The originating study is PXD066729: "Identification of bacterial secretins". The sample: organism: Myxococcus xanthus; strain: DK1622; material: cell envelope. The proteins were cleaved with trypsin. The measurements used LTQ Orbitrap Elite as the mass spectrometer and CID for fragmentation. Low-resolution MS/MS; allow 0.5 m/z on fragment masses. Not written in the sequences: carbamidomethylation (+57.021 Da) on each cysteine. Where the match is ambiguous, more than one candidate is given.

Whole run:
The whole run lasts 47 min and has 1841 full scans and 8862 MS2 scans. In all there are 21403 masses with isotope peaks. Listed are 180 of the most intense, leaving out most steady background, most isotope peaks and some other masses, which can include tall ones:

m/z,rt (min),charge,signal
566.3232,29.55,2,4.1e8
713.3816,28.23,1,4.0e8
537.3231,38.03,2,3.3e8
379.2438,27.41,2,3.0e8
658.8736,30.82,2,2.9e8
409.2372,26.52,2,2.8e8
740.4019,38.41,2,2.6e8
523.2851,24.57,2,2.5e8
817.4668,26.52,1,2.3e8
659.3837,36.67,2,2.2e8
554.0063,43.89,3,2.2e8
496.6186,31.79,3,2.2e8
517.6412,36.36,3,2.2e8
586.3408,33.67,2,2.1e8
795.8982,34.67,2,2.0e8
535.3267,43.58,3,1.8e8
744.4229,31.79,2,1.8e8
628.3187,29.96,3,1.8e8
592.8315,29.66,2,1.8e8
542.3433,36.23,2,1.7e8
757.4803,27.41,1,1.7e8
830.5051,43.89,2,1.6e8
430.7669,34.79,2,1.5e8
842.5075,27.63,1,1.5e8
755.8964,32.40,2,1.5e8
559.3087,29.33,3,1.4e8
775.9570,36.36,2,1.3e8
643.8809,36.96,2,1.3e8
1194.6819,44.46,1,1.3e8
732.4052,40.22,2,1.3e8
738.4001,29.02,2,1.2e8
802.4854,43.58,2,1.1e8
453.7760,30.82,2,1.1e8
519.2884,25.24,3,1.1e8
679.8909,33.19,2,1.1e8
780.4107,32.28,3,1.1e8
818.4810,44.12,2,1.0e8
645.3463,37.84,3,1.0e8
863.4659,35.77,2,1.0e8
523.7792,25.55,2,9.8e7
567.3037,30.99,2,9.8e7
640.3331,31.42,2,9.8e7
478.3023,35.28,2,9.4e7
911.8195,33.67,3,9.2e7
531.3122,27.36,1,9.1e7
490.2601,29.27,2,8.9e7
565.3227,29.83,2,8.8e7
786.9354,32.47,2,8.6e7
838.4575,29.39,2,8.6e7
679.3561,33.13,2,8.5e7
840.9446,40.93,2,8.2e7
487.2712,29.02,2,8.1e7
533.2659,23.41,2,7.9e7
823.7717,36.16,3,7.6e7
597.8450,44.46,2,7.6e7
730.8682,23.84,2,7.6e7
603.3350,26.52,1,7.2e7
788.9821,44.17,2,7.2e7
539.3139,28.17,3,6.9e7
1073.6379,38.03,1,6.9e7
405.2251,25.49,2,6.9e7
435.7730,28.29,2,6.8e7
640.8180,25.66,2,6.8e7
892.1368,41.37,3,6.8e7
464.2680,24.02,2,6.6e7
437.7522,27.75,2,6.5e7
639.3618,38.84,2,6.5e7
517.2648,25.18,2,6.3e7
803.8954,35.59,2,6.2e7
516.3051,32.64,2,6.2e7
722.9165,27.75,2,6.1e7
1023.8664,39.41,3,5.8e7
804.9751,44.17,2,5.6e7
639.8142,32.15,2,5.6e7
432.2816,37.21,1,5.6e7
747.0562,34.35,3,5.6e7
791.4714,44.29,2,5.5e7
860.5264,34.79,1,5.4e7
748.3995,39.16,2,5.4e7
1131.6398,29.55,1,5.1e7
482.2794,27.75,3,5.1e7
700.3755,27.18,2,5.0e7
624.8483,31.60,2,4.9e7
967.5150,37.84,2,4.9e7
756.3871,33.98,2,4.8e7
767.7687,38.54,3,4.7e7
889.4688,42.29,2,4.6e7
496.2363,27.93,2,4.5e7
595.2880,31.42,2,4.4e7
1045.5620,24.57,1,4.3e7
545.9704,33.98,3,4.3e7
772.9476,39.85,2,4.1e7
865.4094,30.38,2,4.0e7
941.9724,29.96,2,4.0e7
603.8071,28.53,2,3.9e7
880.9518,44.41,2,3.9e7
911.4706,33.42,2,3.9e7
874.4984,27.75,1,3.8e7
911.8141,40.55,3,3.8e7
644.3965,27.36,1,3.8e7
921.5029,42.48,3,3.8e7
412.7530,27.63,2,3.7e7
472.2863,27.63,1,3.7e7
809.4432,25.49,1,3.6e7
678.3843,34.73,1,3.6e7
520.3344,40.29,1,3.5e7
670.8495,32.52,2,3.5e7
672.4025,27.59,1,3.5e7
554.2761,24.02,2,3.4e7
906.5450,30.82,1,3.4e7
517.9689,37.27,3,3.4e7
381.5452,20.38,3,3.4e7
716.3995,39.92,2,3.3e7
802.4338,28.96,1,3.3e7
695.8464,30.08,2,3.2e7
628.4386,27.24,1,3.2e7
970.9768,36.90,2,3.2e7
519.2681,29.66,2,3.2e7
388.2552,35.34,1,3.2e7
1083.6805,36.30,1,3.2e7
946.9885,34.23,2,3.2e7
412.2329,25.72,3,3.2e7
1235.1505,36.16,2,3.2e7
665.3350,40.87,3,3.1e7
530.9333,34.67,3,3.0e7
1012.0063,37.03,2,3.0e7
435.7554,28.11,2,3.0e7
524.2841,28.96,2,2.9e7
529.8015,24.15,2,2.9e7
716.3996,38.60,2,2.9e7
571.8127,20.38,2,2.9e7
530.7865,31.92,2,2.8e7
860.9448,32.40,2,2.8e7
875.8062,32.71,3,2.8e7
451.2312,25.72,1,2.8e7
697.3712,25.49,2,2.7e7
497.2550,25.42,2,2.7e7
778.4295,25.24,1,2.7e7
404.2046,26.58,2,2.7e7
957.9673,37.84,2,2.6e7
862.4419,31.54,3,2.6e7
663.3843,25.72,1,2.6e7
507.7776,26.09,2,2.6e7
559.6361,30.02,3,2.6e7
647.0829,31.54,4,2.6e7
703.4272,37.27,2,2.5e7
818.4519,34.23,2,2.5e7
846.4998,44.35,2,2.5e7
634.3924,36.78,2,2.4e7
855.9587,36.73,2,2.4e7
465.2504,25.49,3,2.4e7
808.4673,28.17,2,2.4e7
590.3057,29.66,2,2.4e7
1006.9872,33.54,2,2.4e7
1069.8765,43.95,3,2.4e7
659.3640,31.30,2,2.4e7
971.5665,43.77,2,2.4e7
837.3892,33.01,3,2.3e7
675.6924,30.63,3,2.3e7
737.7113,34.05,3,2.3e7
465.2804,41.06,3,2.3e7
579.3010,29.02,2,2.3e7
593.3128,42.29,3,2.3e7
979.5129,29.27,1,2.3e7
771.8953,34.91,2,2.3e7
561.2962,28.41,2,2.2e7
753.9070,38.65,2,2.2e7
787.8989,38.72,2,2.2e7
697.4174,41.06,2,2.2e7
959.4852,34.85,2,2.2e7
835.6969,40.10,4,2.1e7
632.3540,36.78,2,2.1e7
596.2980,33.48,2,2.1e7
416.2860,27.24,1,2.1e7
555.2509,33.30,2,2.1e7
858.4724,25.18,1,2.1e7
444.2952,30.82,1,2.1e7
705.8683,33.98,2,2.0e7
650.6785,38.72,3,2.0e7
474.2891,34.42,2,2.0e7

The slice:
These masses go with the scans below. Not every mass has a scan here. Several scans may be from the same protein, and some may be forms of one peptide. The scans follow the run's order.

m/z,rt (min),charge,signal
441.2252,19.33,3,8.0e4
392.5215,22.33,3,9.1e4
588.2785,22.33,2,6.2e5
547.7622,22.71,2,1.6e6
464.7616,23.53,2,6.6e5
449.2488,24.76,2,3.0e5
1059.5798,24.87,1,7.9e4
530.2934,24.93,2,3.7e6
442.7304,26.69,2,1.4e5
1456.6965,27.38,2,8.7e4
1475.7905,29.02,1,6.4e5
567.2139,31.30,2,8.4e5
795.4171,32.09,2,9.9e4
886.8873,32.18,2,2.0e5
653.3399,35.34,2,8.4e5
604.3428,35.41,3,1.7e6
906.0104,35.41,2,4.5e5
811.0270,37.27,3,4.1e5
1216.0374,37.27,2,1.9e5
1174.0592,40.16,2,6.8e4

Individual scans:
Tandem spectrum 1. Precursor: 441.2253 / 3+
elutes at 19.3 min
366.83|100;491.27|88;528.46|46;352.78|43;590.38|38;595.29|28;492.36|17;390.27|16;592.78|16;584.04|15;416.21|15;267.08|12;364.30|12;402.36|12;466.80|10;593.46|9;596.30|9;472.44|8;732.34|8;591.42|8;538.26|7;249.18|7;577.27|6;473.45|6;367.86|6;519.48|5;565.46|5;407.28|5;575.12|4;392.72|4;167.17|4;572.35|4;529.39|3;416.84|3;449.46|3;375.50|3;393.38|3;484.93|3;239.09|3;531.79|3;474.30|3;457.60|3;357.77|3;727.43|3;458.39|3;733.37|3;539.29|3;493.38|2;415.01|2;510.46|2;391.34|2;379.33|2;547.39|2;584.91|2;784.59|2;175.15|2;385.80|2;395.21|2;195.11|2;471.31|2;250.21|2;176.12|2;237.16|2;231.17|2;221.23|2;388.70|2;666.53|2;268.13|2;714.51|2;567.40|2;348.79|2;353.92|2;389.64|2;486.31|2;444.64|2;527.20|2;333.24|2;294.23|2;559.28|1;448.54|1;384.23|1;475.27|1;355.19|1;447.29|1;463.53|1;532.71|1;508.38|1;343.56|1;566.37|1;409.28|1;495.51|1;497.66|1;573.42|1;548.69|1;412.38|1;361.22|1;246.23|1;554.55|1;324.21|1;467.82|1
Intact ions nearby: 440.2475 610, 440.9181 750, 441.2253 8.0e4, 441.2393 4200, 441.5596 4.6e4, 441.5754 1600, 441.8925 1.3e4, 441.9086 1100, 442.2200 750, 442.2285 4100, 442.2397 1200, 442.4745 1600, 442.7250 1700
Interpreted peaks: 175.15 (y1 +R) | 390.27 (y4 +GSA) | 491.27 (y5 +T) | 590.38 (y6 +V) | 727.43 (y7 +H) | 364.30 (y7²⁺) | 392.72 (y8²⁺ +G) | 528.46 (y11²⁺ +SAL) | 352.78 (y11³⁺) | 592.78 (y12²⁺ +E) | 267.08 (b2 +HE) | 538.26 (b5 +SAL) | 595.29 (b6 +G) | 732.34 (b7 +H) | 366.83 (b7²⁺) | 416.21 (b8²⁺ +V) | 466.80 (b9²⁺ +T) | 584.04 (y12-H2O²⁺) | 577.27 (b6-H2O) | 239.09 (a2) | 391.34 (y4 13C) | 492.36 (y5 13C) | 539.29 (b5 13C) | 591.42 (y6 13C) | 596.30 (b6 13C) | 733.37 (b7 13C)
Leading candidate: HESALGHVTGSAR
Confidence: confident
From: xanthine dehydrogenase (MXAN_3143, Q1D7M7, Myxococcus xanthus)

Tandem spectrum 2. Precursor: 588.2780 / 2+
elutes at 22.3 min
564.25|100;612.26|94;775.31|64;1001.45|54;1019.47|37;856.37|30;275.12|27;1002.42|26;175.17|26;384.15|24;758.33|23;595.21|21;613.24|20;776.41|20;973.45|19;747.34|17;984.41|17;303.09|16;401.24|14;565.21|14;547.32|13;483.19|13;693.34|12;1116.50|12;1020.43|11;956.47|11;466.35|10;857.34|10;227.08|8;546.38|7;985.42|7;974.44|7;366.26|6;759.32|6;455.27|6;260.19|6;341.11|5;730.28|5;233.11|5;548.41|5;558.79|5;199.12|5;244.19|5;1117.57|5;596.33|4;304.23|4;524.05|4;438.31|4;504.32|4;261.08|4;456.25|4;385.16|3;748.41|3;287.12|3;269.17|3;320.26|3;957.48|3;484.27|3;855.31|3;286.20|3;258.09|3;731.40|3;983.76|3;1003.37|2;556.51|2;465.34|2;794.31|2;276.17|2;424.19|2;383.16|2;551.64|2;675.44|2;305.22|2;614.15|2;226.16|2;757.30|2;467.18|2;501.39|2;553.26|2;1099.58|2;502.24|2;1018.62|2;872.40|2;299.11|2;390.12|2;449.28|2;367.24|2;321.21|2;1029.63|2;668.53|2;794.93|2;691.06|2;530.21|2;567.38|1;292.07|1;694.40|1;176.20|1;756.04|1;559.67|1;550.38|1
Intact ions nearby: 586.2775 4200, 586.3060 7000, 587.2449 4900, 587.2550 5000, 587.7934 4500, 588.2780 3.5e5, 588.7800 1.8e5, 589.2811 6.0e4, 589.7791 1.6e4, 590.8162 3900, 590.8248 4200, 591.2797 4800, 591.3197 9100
Interpreted peaks: 175.17 (y1 +R) | 401.24 (y3 +PE) | 564.25 (y4 +Y) | 693.34 (y5 +E) | 856.37 (y6 +Y) | 1019.47 (y7 +Y) | 320.26 (b2 +RY) | 483.19 (b3 +Y) | 612.26 (b4 +E) | 775.31 (b5 +Y) | 872.40 (b6 +P) | 1001.45 (b7 +E) | 286.20 (y2-H2O) | 287.12 (y2-NH3) | 383.16 (y3-H2O) | 384.15 (y3-NH3) | 547.32 (y4-NH3) | 303.09 (b2-NH3) | 465.34 (b3-H2O) | 466.35 (b3-NH3) | 595.21 (b4-NH3) | 758.33 (b5-NH3) | 855.31 (b6-NH3) | 984.41 (b7-NH3) | 455.27 (a3) | 747.34 (a5) | 973.45 (a7) | 385.16 (y3-NH3 13C) | 467.18 (b3-NH3 13C) | 484.27 (b3 13C) | 548.41 (y4-NH3 13C) | 565.21 (y4 13C) | 596.33 (b4-NH3 13C) | 613.24 (b4 13C) | 694.40 (y5 13C) | 759.32 (b5-NH3 13C) | 776.41 (b5 13C) | 857.34 (y6 13C) | 985.42 (b7-NH3 13C) | 1020.43 (y7 13C)
Leading candidate: RYYEYPER
Confidence: confident
From: Cytochrome c oxidase subunit 1 (ctaD, Q1CZF1, Myxococcus xanthus)

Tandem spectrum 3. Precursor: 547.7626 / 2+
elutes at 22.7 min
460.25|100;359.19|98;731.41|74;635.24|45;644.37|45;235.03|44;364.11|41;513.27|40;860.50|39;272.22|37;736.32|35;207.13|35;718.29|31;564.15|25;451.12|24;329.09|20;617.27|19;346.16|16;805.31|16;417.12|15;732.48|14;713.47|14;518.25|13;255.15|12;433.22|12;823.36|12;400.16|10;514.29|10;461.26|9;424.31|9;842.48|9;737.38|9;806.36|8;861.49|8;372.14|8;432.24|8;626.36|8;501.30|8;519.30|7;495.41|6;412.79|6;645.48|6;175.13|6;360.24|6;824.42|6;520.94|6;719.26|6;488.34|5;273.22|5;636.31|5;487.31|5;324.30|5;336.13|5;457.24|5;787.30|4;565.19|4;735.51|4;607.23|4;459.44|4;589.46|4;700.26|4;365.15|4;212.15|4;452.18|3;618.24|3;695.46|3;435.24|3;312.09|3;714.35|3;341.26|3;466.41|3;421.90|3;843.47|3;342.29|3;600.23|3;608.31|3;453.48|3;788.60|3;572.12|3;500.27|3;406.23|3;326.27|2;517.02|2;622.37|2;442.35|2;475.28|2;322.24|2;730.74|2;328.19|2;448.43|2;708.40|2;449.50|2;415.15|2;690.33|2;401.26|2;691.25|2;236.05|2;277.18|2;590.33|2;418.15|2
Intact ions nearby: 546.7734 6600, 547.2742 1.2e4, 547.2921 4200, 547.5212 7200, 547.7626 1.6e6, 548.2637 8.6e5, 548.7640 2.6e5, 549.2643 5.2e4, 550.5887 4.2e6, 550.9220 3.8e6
Interpreted peaks: 175.13 (y1 +R) | 272.22 (y2 +P) | 359.19 (y3 +S) | 460.25 (y4 +T) | 644.37 (y6 +LA) | 731.41 (y7 +S) | 860.50 (y8 +E) | 235.03 (b2 +M(diox)A) | 364.11 (b3 +E) | 451.12 (b4 +S) | 564.15 (b5 +L) | 635.24 (b6 +A) | 736.32 (b7 +T) | 823.36 (b8 +S) | 255.15 (y2-NH3) | 626.36 (y6-H2O) | 713.47 (y7-H2O) | 842.48 (y8-H2O) | 346.16 (b3-H2O) | 433.22 (b4-H2O) | 617.27 (b6-H2O) | 718.29 (b7-H2O) | 805.31 (b8-H2O) | 207.13 (a2) | 336.13 (a3) | 360.24 (y3 13C) | 365.15 (b3 13C) | 452.18 (b4 13C) | 461.26 (y4 13C) | 565.19 (b5 13C) | 618.24 (b6-H2O 13C) | 636.31 (b6 13C) | 645.48 (y6 13C) | 719.26 (b7-H2O 13C) | 732.48 (y7 13C) | 737.38 (b7 13C) | 806.36 (b8-H2O 13C) | 824.42 (b8 13C) | 861.49 (y8 13C)
Leading candidate: M(diox)AESLATSPR
Confidence: probable
From: Penicillin-binding protein activator LpoB (MXAN_5684, Q1D0K1, Myxococcus xanthus)

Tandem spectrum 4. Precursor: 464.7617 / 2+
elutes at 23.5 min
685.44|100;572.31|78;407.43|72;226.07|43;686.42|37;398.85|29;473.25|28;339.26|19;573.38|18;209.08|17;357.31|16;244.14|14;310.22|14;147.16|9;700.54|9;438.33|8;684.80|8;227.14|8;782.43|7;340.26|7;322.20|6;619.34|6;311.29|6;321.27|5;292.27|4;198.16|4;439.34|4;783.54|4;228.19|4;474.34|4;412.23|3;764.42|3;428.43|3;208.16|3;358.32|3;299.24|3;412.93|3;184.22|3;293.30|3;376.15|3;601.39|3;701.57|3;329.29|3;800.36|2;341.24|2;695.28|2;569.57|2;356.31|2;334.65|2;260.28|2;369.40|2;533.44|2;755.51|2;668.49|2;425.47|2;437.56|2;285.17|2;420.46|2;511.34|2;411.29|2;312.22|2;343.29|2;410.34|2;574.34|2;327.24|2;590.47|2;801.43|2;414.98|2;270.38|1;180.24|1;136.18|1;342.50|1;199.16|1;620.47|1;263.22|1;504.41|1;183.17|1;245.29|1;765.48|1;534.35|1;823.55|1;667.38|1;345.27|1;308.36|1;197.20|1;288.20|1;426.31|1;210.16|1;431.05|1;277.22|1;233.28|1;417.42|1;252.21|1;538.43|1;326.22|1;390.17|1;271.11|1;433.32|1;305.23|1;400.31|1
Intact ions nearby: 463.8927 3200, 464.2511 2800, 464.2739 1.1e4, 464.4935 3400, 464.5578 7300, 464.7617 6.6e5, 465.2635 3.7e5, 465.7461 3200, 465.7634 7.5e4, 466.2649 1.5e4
Interpreted peaks: 147.16 (y1 +K) | 310.22 (y2 +Y) | 473.25 (y3 +Y) | 572.31 (y4 +V) | 685.44 (y5 +L) | 407.43 (y6²⁺ +K) | 244.14 (b2 +DK) | 357.31 (b3 +L) | 619.34 (b5 +VY) | 782.43 (b6 +Y) | 292.27 (y2-H2O) | 226.07 (b2-H2O) | 339.26 (b3-H2O) | 438.33 (b4-H2O) | 601.39 (b5-H2O) | 764.42 (b6-H2O) | 329.29 (a3) | 358.32 (b3 13C) | 474.34 (y3 13C) | 573.38 (y4 13C) | 620.47 (b5 13C) | 686.42 (y5 13C) | 765.48 (b6-H2O 13C) | 783.54 (b6 13C)
Leading candidate: DKLVYYK
Confidence: confident
From: Penicillin-binding protein activator LpoB (MXAN_5684, Q1D0K1, Myxococcus xanthus)

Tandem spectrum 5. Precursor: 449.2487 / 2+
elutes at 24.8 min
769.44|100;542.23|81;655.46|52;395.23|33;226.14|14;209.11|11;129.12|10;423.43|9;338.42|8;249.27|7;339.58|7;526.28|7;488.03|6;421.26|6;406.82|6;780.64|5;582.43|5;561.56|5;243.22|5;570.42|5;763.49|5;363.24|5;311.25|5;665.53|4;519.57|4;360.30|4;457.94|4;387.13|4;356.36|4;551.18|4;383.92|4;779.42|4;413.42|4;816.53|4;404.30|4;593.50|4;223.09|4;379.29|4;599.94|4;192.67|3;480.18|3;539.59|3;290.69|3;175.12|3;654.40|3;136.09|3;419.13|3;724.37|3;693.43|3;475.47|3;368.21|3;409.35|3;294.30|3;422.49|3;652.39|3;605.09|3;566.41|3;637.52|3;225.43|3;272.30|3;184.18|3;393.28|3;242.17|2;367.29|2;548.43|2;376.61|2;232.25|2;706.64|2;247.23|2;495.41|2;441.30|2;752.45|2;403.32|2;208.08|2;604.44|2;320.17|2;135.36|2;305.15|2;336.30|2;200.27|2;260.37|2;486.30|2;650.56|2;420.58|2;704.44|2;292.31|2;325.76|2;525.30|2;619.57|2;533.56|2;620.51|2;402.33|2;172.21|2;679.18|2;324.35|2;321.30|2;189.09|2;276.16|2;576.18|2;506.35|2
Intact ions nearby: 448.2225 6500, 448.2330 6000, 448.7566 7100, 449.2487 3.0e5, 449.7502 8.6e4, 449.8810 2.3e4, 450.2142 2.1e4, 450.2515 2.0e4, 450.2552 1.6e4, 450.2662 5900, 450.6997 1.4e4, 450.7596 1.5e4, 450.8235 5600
Interpreted peaks: 175.12 (y1 +R) | 395.23 (y3 +GY) | 542.23 (y4 +F) | 655.46 (y5 +I) | 769.44 (y6 +N) | 243.22 (b2 +KN) | 356.36 (b3 +I) | 525.30 (y4-NH3) | 752.45 (y6-NH3) | 226.14 (b2-NH3) | 486.30 (b4-NH3) | 338.42 (b3-H2O or y2) | 136.09 (Y immonium)
Leading candidate: KNIFGYR
Confidence: probable
From: Cytochrome c oxidase subunit 1 (ctaD, Q1CZF1, Myxococcus xanthus)

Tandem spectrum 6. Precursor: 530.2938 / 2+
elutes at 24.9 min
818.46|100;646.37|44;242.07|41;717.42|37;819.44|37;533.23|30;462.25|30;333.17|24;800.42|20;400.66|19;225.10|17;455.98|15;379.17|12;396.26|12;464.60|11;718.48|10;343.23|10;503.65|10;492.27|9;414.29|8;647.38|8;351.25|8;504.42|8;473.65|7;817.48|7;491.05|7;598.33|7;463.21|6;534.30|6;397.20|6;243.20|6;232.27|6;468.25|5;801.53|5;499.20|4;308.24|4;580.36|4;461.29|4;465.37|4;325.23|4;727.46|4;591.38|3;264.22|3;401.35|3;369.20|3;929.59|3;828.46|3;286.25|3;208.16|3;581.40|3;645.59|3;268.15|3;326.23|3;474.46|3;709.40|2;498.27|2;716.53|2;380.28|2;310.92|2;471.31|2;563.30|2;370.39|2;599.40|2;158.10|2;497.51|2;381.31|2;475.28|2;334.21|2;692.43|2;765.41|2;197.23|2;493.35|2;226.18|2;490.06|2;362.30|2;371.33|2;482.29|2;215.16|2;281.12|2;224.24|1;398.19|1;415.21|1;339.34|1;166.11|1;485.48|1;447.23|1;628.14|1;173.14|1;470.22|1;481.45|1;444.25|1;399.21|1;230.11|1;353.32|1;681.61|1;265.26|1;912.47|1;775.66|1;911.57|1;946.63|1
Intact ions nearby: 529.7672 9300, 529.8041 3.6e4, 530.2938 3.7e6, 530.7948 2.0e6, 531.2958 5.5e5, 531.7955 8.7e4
Interpreted peaks: 232.27 (y2 +GR) | 333.17 (y3 +T) | 462.25 (y4 +Q(deam)) | 533.23 (y5 +A) | 646.37 (y6 +L) | 717.42 (y7 +A) | 818.46 (y8 +T) | 242.07 (b2 +IQ) | 343.23 (b3 +T) | 414.29 (b4 +A) | 598.33 (b6 +LA) | 727.46 (b7 +Q(deam)) | 828.46 (b8 +T) | 400.66 (y8-H2O²⁺) | 225.10 (b2-NH3) | 325.23 (b3-H2O) | 396.26 (b4-H2O) | 580.36 (b6-H2O) | 709.40 (b7-H2O) | 800.42 (y8-H2O or a8) | 415.21 (b4 13C) | 463.21 (y4 13C) | 534.30 (y5 13C) | 599.40 (b6 13C) | 647.38 (y6 13C) | 718.48 (y7 13C) | 819.44 (y8 13C)
Leading candidate: IQTALAQ(deam)TGR
Confidence: confident
From: Penicillin-binding protein activator LpoB (MXAN_5684, Q1D0K1, Myxococcus xanthus)

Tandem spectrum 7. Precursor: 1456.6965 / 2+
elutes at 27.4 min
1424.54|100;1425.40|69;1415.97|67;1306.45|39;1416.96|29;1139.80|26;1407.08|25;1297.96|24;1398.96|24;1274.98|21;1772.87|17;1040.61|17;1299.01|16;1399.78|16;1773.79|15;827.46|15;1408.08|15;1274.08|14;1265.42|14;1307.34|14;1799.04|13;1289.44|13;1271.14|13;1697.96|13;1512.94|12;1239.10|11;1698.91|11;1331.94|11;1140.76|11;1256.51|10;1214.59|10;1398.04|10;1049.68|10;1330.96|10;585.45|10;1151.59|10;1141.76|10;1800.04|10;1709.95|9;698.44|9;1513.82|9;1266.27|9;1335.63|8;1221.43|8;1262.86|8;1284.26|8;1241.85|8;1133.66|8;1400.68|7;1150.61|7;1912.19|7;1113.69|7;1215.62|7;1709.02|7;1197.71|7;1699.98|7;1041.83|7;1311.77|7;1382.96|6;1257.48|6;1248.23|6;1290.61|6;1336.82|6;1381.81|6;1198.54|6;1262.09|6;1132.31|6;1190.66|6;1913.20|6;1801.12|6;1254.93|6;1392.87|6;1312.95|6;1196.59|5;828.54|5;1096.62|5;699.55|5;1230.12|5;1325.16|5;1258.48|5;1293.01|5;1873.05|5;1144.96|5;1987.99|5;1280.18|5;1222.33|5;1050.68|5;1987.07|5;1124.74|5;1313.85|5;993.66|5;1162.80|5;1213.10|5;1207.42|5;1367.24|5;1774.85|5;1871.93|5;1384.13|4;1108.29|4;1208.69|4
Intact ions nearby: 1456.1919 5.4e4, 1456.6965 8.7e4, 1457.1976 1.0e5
Interpreted peaks: 585.45 (y6) | 698.44 (y7 +I) | 827.46 (y8 +E) | 1040.61 (y10 +NV) | 1139.80 (y11 +V) | 1254.93 (y12 +D) | 1311.77 (y13 +G) | 1398.96 (y14 +S) | 1512.94 (y15 +N) | 1697.96 (y17 +GQ) | 1799.04 (y18 +T) | 1912.19 (y19 +L) | 1987.07 (b18) | 1306.45 (b24²⁺) | 1381.81 (y14-NH3) | 1096.62 (b9-H2O) | 1197.71 (b10-H2O) | 699.55 (y7 13C) | 828.54 (y8 13C) | 1140.76 (y11 13C) | 1312.95 (y13 13C) | 1399.78 (y14 13C) | 1513.82 (y15 13C) | 1698.91 (y17 13C) | 1800.04 (y18 13C) | 1913.20 (y19 13C) | 1987.99 (b18 13C)
Leading candidate: NHKEEM(ox)SQ(deam)LTGQNSGDVNVEINVAPGK
Confidence: possible
Lower-ranked matches: N(deam)HKEEM(ox)SQLTGQNSGDVNVEINVAPGK - unlikely; NHKEEM(ox)SQLTGQ(deam)NSGDVNVEINVAPGK - unlikely; NHKEEM(ox)SQLTGQNSGDVNVEINVAPGK selected as M+1 - unlikely
From: Keratin, type I cytoskeletal 9 (KRT9, P35527, Homo sapiens) (or a close relative), a common contaminant

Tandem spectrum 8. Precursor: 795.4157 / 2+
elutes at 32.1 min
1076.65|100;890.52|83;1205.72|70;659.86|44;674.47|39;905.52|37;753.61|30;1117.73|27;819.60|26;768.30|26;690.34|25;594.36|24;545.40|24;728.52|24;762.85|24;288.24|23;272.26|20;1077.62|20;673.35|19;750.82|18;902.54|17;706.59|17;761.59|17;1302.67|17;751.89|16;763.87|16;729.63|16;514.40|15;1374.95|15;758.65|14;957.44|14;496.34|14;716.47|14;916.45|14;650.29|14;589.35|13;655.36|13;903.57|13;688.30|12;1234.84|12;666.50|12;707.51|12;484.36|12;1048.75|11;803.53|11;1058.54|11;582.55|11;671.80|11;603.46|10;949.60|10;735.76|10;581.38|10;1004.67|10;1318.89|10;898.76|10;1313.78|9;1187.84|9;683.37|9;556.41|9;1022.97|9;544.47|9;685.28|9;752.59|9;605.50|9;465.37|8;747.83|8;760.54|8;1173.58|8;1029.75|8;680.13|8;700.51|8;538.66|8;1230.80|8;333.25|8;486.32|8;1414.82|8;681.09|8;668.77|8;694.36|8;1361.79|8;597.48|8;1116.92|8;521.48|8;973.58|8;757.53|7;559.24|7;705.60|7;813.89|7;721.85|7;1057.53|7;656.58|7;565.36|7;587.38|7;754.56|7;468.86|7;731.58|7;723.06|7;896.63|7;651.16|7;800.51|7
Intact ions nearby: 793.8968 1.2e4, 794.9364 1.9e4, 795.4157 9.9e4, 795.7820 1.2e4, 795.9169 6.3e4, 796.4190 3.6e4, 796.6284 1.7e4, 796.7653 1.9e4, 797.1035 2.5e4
Interpreted peaks: 288.24 (y2 +IR) | 545.40 (y4 +KQ(deam)) | 674.47 (y5 +E) | 890.52 (y7 +TD) | 1076.65 (y8 +W) | 1205.72 (y9 +E) | 603.46 (y9²⁺) | 659.86 (y10²⁺ +I) | 716.47 (y11²⁺ +L) | 272.26 (b3 +TGL) | 514.40 (b5 +IE) | 700.51 (b6 +W) | 916.45 (b8 +TD) | 1173.58 (b10 +EK) | 587.38 (b10²⁺) | 1302.67 (b11 +Q(deam)) | 1414.82 (y11-NH3) | 496.34 (b5-H2O) | 486.32 (a5) | 1077.62 (y8 13C)
Leading candidate: TGLIEWTDEKQ(deam)IR
Confidence: confident
From: Penicillin-binding protein activator LpoB (MXAN_5684, Q1D0K1, Myxococcus xanthus)

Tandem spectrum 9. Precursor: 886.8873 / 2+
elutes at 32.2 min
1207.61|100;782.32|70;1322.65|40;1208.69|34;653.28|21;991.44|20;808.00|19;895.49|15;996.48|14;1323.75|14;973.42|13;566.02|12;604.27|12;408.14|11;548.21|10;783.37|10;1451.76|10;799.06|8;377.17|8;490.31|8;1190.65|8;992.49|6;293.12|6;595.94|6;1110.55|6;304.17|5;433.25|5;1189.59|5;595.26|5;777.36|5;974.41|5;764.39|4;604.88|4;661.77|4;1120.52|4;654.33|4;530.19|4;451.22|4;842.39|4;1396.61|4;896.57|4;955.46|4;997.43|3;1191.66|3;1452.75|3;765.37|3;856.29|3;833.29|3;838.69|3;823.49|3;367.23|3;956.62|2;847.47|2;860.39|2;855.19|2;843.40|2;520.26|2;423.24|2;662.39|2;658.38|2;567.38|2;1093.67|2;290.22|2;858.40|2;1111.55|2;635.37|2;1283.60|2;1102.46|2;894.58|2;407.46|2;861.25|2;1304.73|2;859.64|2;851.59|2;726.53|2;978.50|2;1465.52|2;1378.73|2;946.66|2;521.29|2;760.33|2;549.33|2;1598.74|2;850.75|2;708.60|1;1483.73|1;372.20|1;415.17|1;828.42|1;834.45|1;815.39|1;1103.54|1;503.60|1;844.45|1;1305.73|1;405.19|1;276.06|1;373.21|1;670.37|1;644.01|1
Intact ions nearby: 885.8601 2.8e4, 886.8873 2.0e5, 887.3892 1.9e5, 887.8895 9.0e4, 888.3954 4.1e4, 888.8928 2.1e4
Interpreted peaks: 377.17 (y3 +SDR) | 490.31 (y4 +L) | 653.28 (y5 +M(diox)) | 782.32 (y6 +E) | 895.49 (y7 +I) | 996.48 (y8 +T) | 1110.55 (y9 +N) | 1207.61 (y10 +P) | 604.27 (y10²⁺) | 1322.65 (y11 +D) | 661.77 (y11²⁺) | 1451.76 (y12 +E) | 808.00 (y13²⁺ +Y) | 451.22 (b4) | 777.36 (b7 +DPN) | 991.44 (b9 +TI) | 1120.52 (b10 +E) | 1396.61 (b12 +M(diox)L) | 764.39 (y6-H2O) | 1189.59 (y10-H2O) | 1190.65 (y10-NH3) | 595.26 (y10-H2O²⁺) | 799.06 (y13-H2O²⁺) | 304.17 (b3-H2O) | 433.25 (b4-H2O) | 548.21 (b5-H2O) | 860.39 (b8-H2O) | 973.42 (b9-H2O) | 423.24 (a4) | 549.33 (b5-H2O 13C) | 654.33 (y5 13C) | 783.37 (y6 13C) | 896.57 (y7 13C) | 992.49 (b9 13C) | 997.43 (y8 13C) | 1111.55 (y9 13C) | 1191.66 (y10-NH3 13C) | 1208.69 (y10 13C) | 1323.75 (y11 13C) | 1452.75 (y12 13C)
Leading candidate: GTYEDPNTIEM(diox)LSDR
Confidence: probable
From: Penicillin-binding protein activator LpoB (MXAN_5684, Q1D0K1, Myxococcus xanthus)

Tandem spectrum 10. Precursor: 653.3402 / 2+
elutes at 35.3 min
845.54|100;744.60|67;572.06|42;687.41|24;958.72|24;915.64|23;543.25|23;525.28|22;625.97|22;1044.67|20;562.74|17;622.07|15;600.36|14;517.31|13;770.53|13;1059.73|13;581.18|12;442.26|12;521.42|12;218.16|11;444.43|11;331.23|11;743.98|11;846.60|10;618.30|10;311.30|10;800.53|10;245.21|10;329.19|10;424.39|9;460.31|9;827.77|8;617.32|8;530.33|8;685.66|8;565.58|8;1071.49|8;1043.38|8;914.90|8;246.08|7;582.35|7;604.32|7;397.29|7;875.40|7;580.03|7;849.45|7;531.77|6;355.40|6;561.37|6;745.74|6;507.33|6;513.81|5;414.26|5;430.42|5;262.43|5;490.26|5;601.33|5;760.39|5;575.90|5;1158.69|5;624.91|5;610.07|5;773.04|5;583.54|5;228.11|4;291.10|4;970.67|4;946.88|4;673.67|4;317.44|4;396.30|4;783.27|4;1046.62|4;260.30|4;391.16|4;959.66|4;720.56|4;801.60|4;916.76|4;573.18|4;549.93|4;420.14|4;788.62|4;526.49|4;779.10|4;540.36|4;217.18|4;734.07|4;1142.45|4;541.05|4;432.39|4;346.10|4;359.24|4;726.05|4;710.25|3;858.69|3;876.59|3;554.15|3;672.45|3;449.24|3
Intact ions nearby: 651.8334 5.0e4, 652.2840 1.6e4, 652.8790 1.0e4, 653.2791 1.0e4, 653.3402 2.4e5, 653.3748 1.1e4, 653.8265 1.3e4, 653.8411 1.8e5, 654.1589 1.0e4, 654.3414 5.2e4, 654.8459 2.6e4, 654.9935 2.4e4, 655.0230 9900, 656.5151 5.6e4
Interpreted peaks: 218.16 (y2 +AK) | 331.23 (y3 +I) | 444.43 (y4 +L) | 572.06 (y5 +Q) | 685.66 (y6 +L) | 800.53 (y7 +D) | 915.64 (y8 +N(deam)) | 1044.67 (y9 +E) | 1158.69 (y10 +N) | 391.16 (b3 +FNE) | 245.21 (b2-NH3) | 604.32 (b5-NH3) | 1071.49 (b9-NH3) | 573.18 (y5 13C) | 801.60 (y7 13C) | 916.76 (y8 13C)
Leading candidate: FNEN(deam)DLQLIAK
Confidence: probable
From: Penicillin-binding protein activator LpoB (MXAN_5684, Q1D0K1, Myxococcus xanthus)

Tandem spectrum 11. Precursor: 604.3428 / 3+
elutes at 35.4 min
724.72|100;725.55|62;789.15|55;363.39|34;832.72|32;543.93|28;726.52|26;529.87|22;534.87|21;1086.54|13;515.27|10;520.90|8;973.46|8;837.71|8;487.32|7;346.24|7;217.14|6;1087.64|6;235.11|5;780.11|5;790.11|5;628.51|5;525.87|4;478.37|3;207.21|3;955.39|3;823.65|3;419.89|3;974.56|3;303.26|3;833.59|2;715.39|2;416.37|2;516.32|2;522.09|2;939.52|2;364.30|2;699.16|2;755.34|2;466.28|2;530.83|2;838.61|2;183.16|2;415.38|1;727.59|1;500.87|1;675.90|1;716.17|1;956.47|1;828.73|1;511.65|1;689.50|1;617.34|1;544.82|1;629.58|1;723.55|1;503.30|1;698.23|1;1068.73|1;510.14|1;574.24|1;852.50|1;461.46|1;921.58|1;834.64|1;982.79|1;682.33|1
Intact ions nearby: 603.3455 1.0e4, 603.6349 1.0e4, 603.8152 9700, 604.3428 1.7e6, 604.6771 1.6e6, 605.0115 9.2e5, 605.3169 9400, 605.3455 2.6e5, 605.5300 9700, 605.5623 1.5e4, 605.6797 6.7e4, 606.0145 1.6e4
Interpreted peaks: 303.26 (y3 +VGK) | 416.37 (y4 +L) | 515.27 (y5 +V) | 628.51 (y6 +I) | 725.55 (y7 +P) | 363.39 (y7²⁺) | 419.89 (y8²⁺ +L) | 724.72 (y14²⁺) | 789.15 (y15²⁺ +Q(deam)) | 832.72 (y16²⁺ +S) | 235.11 (b2 +FS) | 973.46 (b9) | 487.32 (b9²⁺) | 1086.54 (b10 +L) | 543.93 (b10²⁺) | 780.11 (y15-H2O²⁺) | 823.65 (y16-H2O²⁺) | 217.14 (b2-H2O) | 346.24 (b3-H2O) | 955.39 (b9-H2O) | 478.37 (b9-H2O²⁺) | 534.87 (b10-H2O²⁺) | 207.21 (a2) | 516.32 (y5 13C) | 629.58 (y6 13C) | 726.52 (y7 13C) | 974.56 (b9 13C) | 1087.64 (b10 13C)
Leading candidate: FSQ(deam)PRPDGSLPIVLVGK
Confidence: confident
From: Penicillin-binding protein activator LpoB (MXAN_5684, Q1D0K1, Myxococcus xanthus)

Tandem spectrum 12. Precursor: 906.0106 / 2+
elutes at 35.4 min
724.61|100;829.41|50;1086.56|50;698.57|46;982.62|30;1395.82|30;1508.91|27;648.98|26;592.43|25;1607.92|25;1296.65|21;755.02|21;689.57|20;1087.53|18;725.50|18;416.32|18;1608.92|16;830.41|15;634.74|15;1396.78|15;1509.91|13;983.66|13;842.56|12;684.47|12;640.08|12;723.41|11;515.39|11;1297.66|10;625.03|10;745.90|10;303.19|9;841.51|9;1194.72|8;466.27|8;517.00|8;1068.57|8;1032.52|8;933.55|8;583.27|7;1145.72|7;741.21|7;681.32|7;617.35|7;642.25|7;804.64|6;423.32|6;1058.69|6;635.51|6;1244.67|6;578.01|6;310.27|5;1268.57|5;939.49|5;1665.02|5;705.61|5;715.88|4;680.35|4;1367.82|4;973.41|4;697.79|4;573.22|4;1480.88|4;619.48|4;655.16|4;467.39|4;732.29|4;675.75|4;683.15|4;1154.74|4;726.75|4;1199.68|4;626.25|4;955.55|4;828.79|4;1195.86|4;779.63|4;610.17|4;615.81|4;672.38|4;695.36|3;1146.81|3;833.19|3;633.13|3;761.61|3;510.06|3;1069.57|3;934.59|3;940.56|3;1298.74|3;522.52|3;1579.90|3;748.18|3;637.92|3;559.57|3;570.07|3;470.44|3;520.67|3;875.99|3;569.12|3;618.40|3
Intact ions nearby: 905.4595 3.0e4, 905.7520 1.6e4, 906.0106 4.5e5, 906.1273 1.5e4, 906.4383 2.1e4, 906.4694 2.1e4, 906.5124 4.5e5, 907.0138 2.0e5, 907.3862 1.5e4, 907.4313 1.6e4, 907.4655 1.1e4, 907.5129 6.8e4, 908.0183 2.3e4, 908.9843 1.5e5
The same neutral mass as scan 11, in a different charge state and at about the same time. Recurring here: that scan's b9, b10, y3, y4, y5, y7 and y14²⁺.
Interpreted peaks: 303.19 (y3 +VGK) | 416.32 (y4 +L) | 515.39 (y5 +V) | 725.50 (y7 +PI) | 982.62 (y10 +GSL) | 1194.72 (y12 +PD) | 724.61 (y14²⁺ +PR) | 617.35 (b5) | 829.41 (b7 +PD) | 973.41 (b9 +GS) | 1086.56 (b10 +L) | 592.43 (b11²⁺ +P) | 1296.65 (b12 +I) | 648.98 (b12²⁺) | 1395.82 (b13 +V) | 698.57 (b13²⁺) | 1508.91 (b14 +L) | 755.02 (b14²⁺) | 1607.92 (b15 +V) | 1665.02 (b16 +G) | 955.55 (b9-H2O) | 1068.57 (b10-H2O) | 1480.88 (a14) | 1579.90 (a15) | 618.40 (b5 13C) | 830.41 (b7 13C) | 983.66 (y10 13C) | 1087.53 (b10 13C) | 1195.86 (y12 13C) | 1297.66 (b12 13C) | 1396.78 (b13 13C) | 1509.91 (b14 13C) | 1608.92 (b15 13C)
Leading candidate: FSQ(deam)PRPDGSLPIVLVGK
Confidence: probable
From: Penicillin-binding protein activator LpoB (MXAN_5684, Q1D0K1, Myxococcus xanthus)

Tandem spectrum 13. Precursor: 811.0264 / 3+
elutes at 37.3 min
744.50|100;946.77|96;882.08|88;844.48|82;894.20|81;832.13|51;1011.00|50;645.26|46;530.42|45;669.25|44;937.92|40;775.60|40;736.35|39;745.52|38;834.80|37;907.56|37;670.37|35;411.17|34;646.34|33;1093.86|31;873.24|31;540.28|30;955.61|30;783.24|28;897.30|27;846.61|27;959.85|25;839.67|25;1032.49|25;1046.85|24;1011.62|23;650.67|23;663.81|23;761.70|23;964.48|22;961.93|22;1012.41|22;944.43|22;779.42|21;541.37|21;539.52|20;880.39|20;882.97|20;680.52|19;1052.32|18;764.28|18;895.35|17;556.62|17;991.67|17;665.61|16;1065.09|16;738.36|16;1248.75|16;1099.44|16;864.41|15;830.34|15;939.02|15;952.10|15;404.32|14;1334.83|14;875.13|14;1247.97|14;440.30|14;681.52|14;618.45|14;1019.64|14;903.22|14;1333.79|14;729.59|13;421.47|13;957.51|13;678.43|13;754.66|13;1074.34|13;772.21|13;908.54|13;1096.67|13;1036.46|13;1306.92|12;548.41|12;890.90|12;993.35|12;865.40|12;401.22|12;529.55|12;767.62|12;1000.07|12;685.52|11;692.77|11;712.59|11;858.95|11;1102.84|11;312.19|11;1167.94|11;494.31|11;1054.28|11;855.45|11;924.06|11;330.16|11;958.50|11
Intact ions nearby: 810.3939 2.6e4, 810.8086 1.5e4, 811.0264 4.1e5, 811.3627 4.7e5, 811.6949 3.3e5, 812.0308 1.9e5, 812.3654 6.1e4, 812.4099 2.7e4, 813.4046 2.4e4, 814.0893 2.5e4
Interpreted peaks: 530.42 (y5) | 645.26 (y6 +D) | 744.50 (y7 +V) | 907.56 (y8 +Y) | 964.48 (y9 +G) | 882.08 (y15²⁺) | 946.77 (y16²⁺ +E) | 1011.00 (y17²⁺ +E) | 411.17 (b4) | 540.28 (b5 +E) | 669.25 (b6 +E) | 832.13 (b7 +Y) | 844.48 (b14²⁺) | 894.20 (b15²⁺ +V) | 1000.07 (b17²⁺ +DP) | 312.19 (a3) | 745.52 (y7 13C) | 908.54 (y8 13C)
Leading candidate: (pyro)-QDIAEEYEYQQSGYVDPNTAK
Confidence: confident
From: Penicillin-binding protein activator LpoB (MXAN_5684, Q1D0K1, Myxococcus xanthus)

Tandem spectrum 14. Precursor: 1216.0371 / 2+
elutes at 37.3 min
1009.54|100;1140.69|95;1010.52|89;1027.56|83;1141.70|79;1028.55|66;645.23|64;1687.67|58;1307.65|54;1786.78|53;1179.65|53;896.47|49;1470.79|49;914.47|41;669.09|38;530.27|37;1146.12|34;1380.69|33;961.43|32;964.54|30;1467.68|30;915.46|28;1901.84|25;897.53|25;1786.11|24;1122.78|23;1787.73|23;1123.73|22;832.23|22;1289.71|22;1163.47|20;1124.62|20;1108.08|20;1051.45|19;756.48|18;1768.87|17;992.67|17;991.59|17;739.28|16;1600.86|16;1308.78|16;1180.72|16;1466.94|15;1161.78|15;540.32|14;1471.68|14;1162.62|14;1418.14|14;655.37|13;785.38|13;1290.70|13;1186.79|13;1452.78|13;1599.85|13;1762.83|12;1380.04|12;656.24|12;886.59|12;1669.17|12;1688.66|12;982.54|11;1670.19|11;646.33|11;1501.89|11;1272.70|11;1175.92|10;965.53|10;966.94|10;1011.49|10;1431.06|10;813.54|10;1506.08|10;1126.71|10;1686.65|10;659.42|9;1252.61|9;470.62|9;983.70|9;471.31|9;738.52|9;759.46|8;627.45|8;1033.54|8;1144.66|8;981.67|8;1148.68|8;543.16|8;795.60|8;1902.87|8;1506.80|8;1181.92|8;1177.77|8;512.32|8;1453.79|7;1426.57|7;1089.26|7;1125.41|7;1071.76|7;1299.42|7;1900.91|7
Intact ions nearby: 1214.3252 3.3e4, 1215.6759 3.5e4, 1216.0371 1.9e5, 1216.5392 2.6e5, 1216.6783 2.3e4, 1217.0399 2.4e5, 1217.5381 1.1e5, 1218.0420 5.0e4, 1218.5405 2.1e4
Same neutral mass as scan 13, at another charge and at about the same time. Recurring here: scan 13's b5, y5, y6 and y9.
Interpreted peaks: 530.27 (y5) | 645.23 (y6 +D) | 964.54 (y9 +GYV) | 1051.45 (y10 +S) | 1179.65 (y11 +Q) | 1307.65 (y12 +Q) | 1470.79 (y13 +Y) | 1599.85 (y14 +E) | 1762.83 (y15 +Y) | 540.32 (b5) | 961.43 (b8 +EYE) | 1252.61 (b10 +YQ) | 1380.69 (b11 +Q) | 1467.68 (b12 +S) | 1687.67 (b14 +GY) | 1786.78 (b15 +V) | 1901.84 (b16 +D) | 1033.54 (y10-H2O) | 1289.71 (y12-H2O) | 1506.80 (b13-H2O) | 1768.87 (b15-H2O) | 646.33 (y6 13C) | 965.53 (y9 13C) | 1180.72 (y11 13C) | 1290.70 (y12-H2O 13C) | 1308.78 (y12 13C) | 1471.68 (y13 13C) | 1600.86 (y14 13C) | 1688.66 (b14 13C) | 1787.73 (b15 13C) | 1902.87 (b16 13C)
Leading candidate: (pyro)-QDIAEEYEYQQSGYVDPNTAK
Confidence: confident
From: Penicillin-binding protein activator LpoB (MXAN_5684, Q1D0K1, Myxococcus xanthus)

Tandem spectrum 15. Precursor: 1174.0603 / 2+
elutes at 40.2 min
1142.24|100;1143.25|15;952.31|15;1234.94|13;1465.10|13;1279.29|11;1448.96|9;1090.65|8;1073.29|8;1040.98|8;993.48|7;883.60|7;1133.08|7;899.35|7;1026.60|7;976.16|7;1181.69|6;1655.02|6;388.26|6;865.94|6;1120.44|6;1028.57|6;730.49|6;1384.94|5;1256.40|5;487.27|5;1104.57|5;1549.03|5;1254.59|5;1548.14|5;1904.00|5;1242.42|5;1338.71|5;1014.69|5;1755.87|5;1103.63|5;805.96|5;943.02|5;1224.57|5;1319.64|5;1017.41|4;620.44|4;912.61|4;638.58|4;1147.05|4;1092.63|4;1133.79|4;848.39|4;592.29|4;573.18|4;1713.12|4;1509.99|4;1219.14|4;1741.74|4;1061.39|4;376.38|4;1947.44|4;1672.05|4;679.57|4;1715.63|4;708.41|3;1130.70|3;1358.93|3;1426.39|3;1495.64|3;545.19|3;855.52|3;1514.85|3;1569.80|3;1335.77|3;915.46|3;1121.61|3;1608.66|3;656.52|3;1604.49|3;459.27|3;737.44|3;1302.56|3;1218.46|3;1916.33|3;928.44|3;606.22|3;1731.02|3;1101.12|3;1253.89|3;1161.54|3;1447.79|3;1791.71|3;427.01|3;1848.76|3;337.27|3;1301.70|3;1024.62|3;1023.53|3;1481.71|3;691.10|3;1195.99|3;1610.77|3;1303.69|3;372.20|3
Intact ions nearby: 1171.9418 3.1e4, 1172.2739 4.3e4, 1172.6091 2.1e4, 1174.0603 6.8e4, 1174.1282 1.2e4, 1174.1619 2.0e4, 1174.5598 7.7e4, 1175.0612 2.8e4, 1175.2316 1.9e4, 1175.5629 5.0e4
Interpreted peaks: 388.26 (y3 +LKK) | 459.27 (y4 +A) | 1448.96 (y12) | 952.31 (y15²⁺ +M(diox)QY) | 899.35 (b7) | 1028.57 (b8 +E) | 1741.74 (b14) | 1301.70 (y11-H2O) | 1224.57 (b10-H2O) | 1481.71 (b12-H2O) | 1610.77 (b13-H2O) | 708.41 (a6)
Leading candidate: SDLEM(diox)QYETLQEELM(ox)ALKK
Confidence: probable
From: Keratin, type I cytoskeletal 9 (KRT9, P35527, Homo sapiens) (or a close relative), a common contaminant

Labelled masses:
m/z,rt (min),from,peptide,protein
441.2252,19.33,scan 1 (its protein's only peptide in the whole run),HESALGHVTGSAR,xanthine dehydrogenase (Q1D7M7) (rests on one peptide)
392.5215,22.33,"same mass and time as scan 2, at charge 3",RYYEYPER,ctaD
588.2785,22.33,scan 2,RYYEYPER,ctaD
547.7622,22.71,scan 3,M(diox)AESLATSPR,Penicillin-binding protein activator LpoB (Q1D0K1)
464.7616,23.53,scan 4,DKLVYYK,Penicillin-binding protein activator LpoB (Q1D0K1)
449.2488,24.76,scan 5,KNIFGYR,ctaD
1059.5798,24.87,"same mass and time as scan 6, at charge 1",IQTALAQ(deam)TGR,Penicillin-binding protein activator LpoB (Q1D0K1)
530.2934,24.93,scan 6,IQTALAQ(deam)TGR,Penicillin-binding protein activator LpoB (Q1D0K1)
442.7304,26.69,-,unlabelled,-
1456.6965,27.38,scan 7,NHKEEM(ox)SQ(deam)LTGQNSGDVNVEINVAPGK (modification uncertain),"KRT9 of Homo sapiens (or a close relative), a contaminant"
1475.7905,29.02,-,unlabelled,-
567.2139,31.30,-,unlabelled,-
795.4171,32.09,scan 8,TGLIEWTDEKQ(deam)IR,Penicillin-binding protein activator LpoB (Q1D0K1)
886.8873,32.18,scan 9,GTYEDPNTIEM(diox)LSDR,Penicillin-binding protein activator LpoB (Q1D0K1)
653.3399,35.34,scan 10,FNEN(deam)DLQLIAK,Penicillin-binding protein activator LpoB (Q1D0K1)
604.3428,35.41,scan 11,FSQ(deam)PRPDGSLPIVLVGK,Penicillin-binding protein activator LpoB (Q1D0K1)
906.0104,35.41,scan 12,FSQ(deam)PRPDGSLPIVLVGK,Penicillin-binding protein activator LpoB (Q1D0K1)
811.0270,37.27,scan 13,(pyro)-QDIAEEYEYQQSGYVDPNTAK,Penicillin-binding protein activator LpoB (Q1D0K1)
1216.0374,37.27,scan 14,(pyro)-QDIAEEYEYQQSGYVDPNTAK,Penicillin-binding protein activator LpoB (Q1D0K1)
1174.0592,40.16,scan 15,SDLEM(diox)QYETLQEELM(ox)ALKK,"KRT9 of Homo sapiens (or a close relative), a contaminant"

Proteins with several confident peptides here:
- Scans 2 and 5: 2 peptides of Cytochrome c oxidase subunit 1 (ctaD, Q1CZF1, Myxococcus xanthus). These scans cover residues 290-296 and 464-471 of its 556 residues.
- Scans 3, 4, 6, 8, 9, 10, 11, 12, 13 and 14: 8 peptides of Penicillin-binding protein activator LpoB (MXAN_5684, Q1D0K1, Myxococcus xanthus). These scans cover residues 28-53, 55-81, 99-108, 118-138, 164-170 and 180-192 of its 202 residues.
- Scans 7 and 15: 2 peptides of Keratin, type I cytoskeletal 9 (KRT9, P35527, Homo sapiens), a common contaminant. These scans cover residues 272-317 of its 623 residues.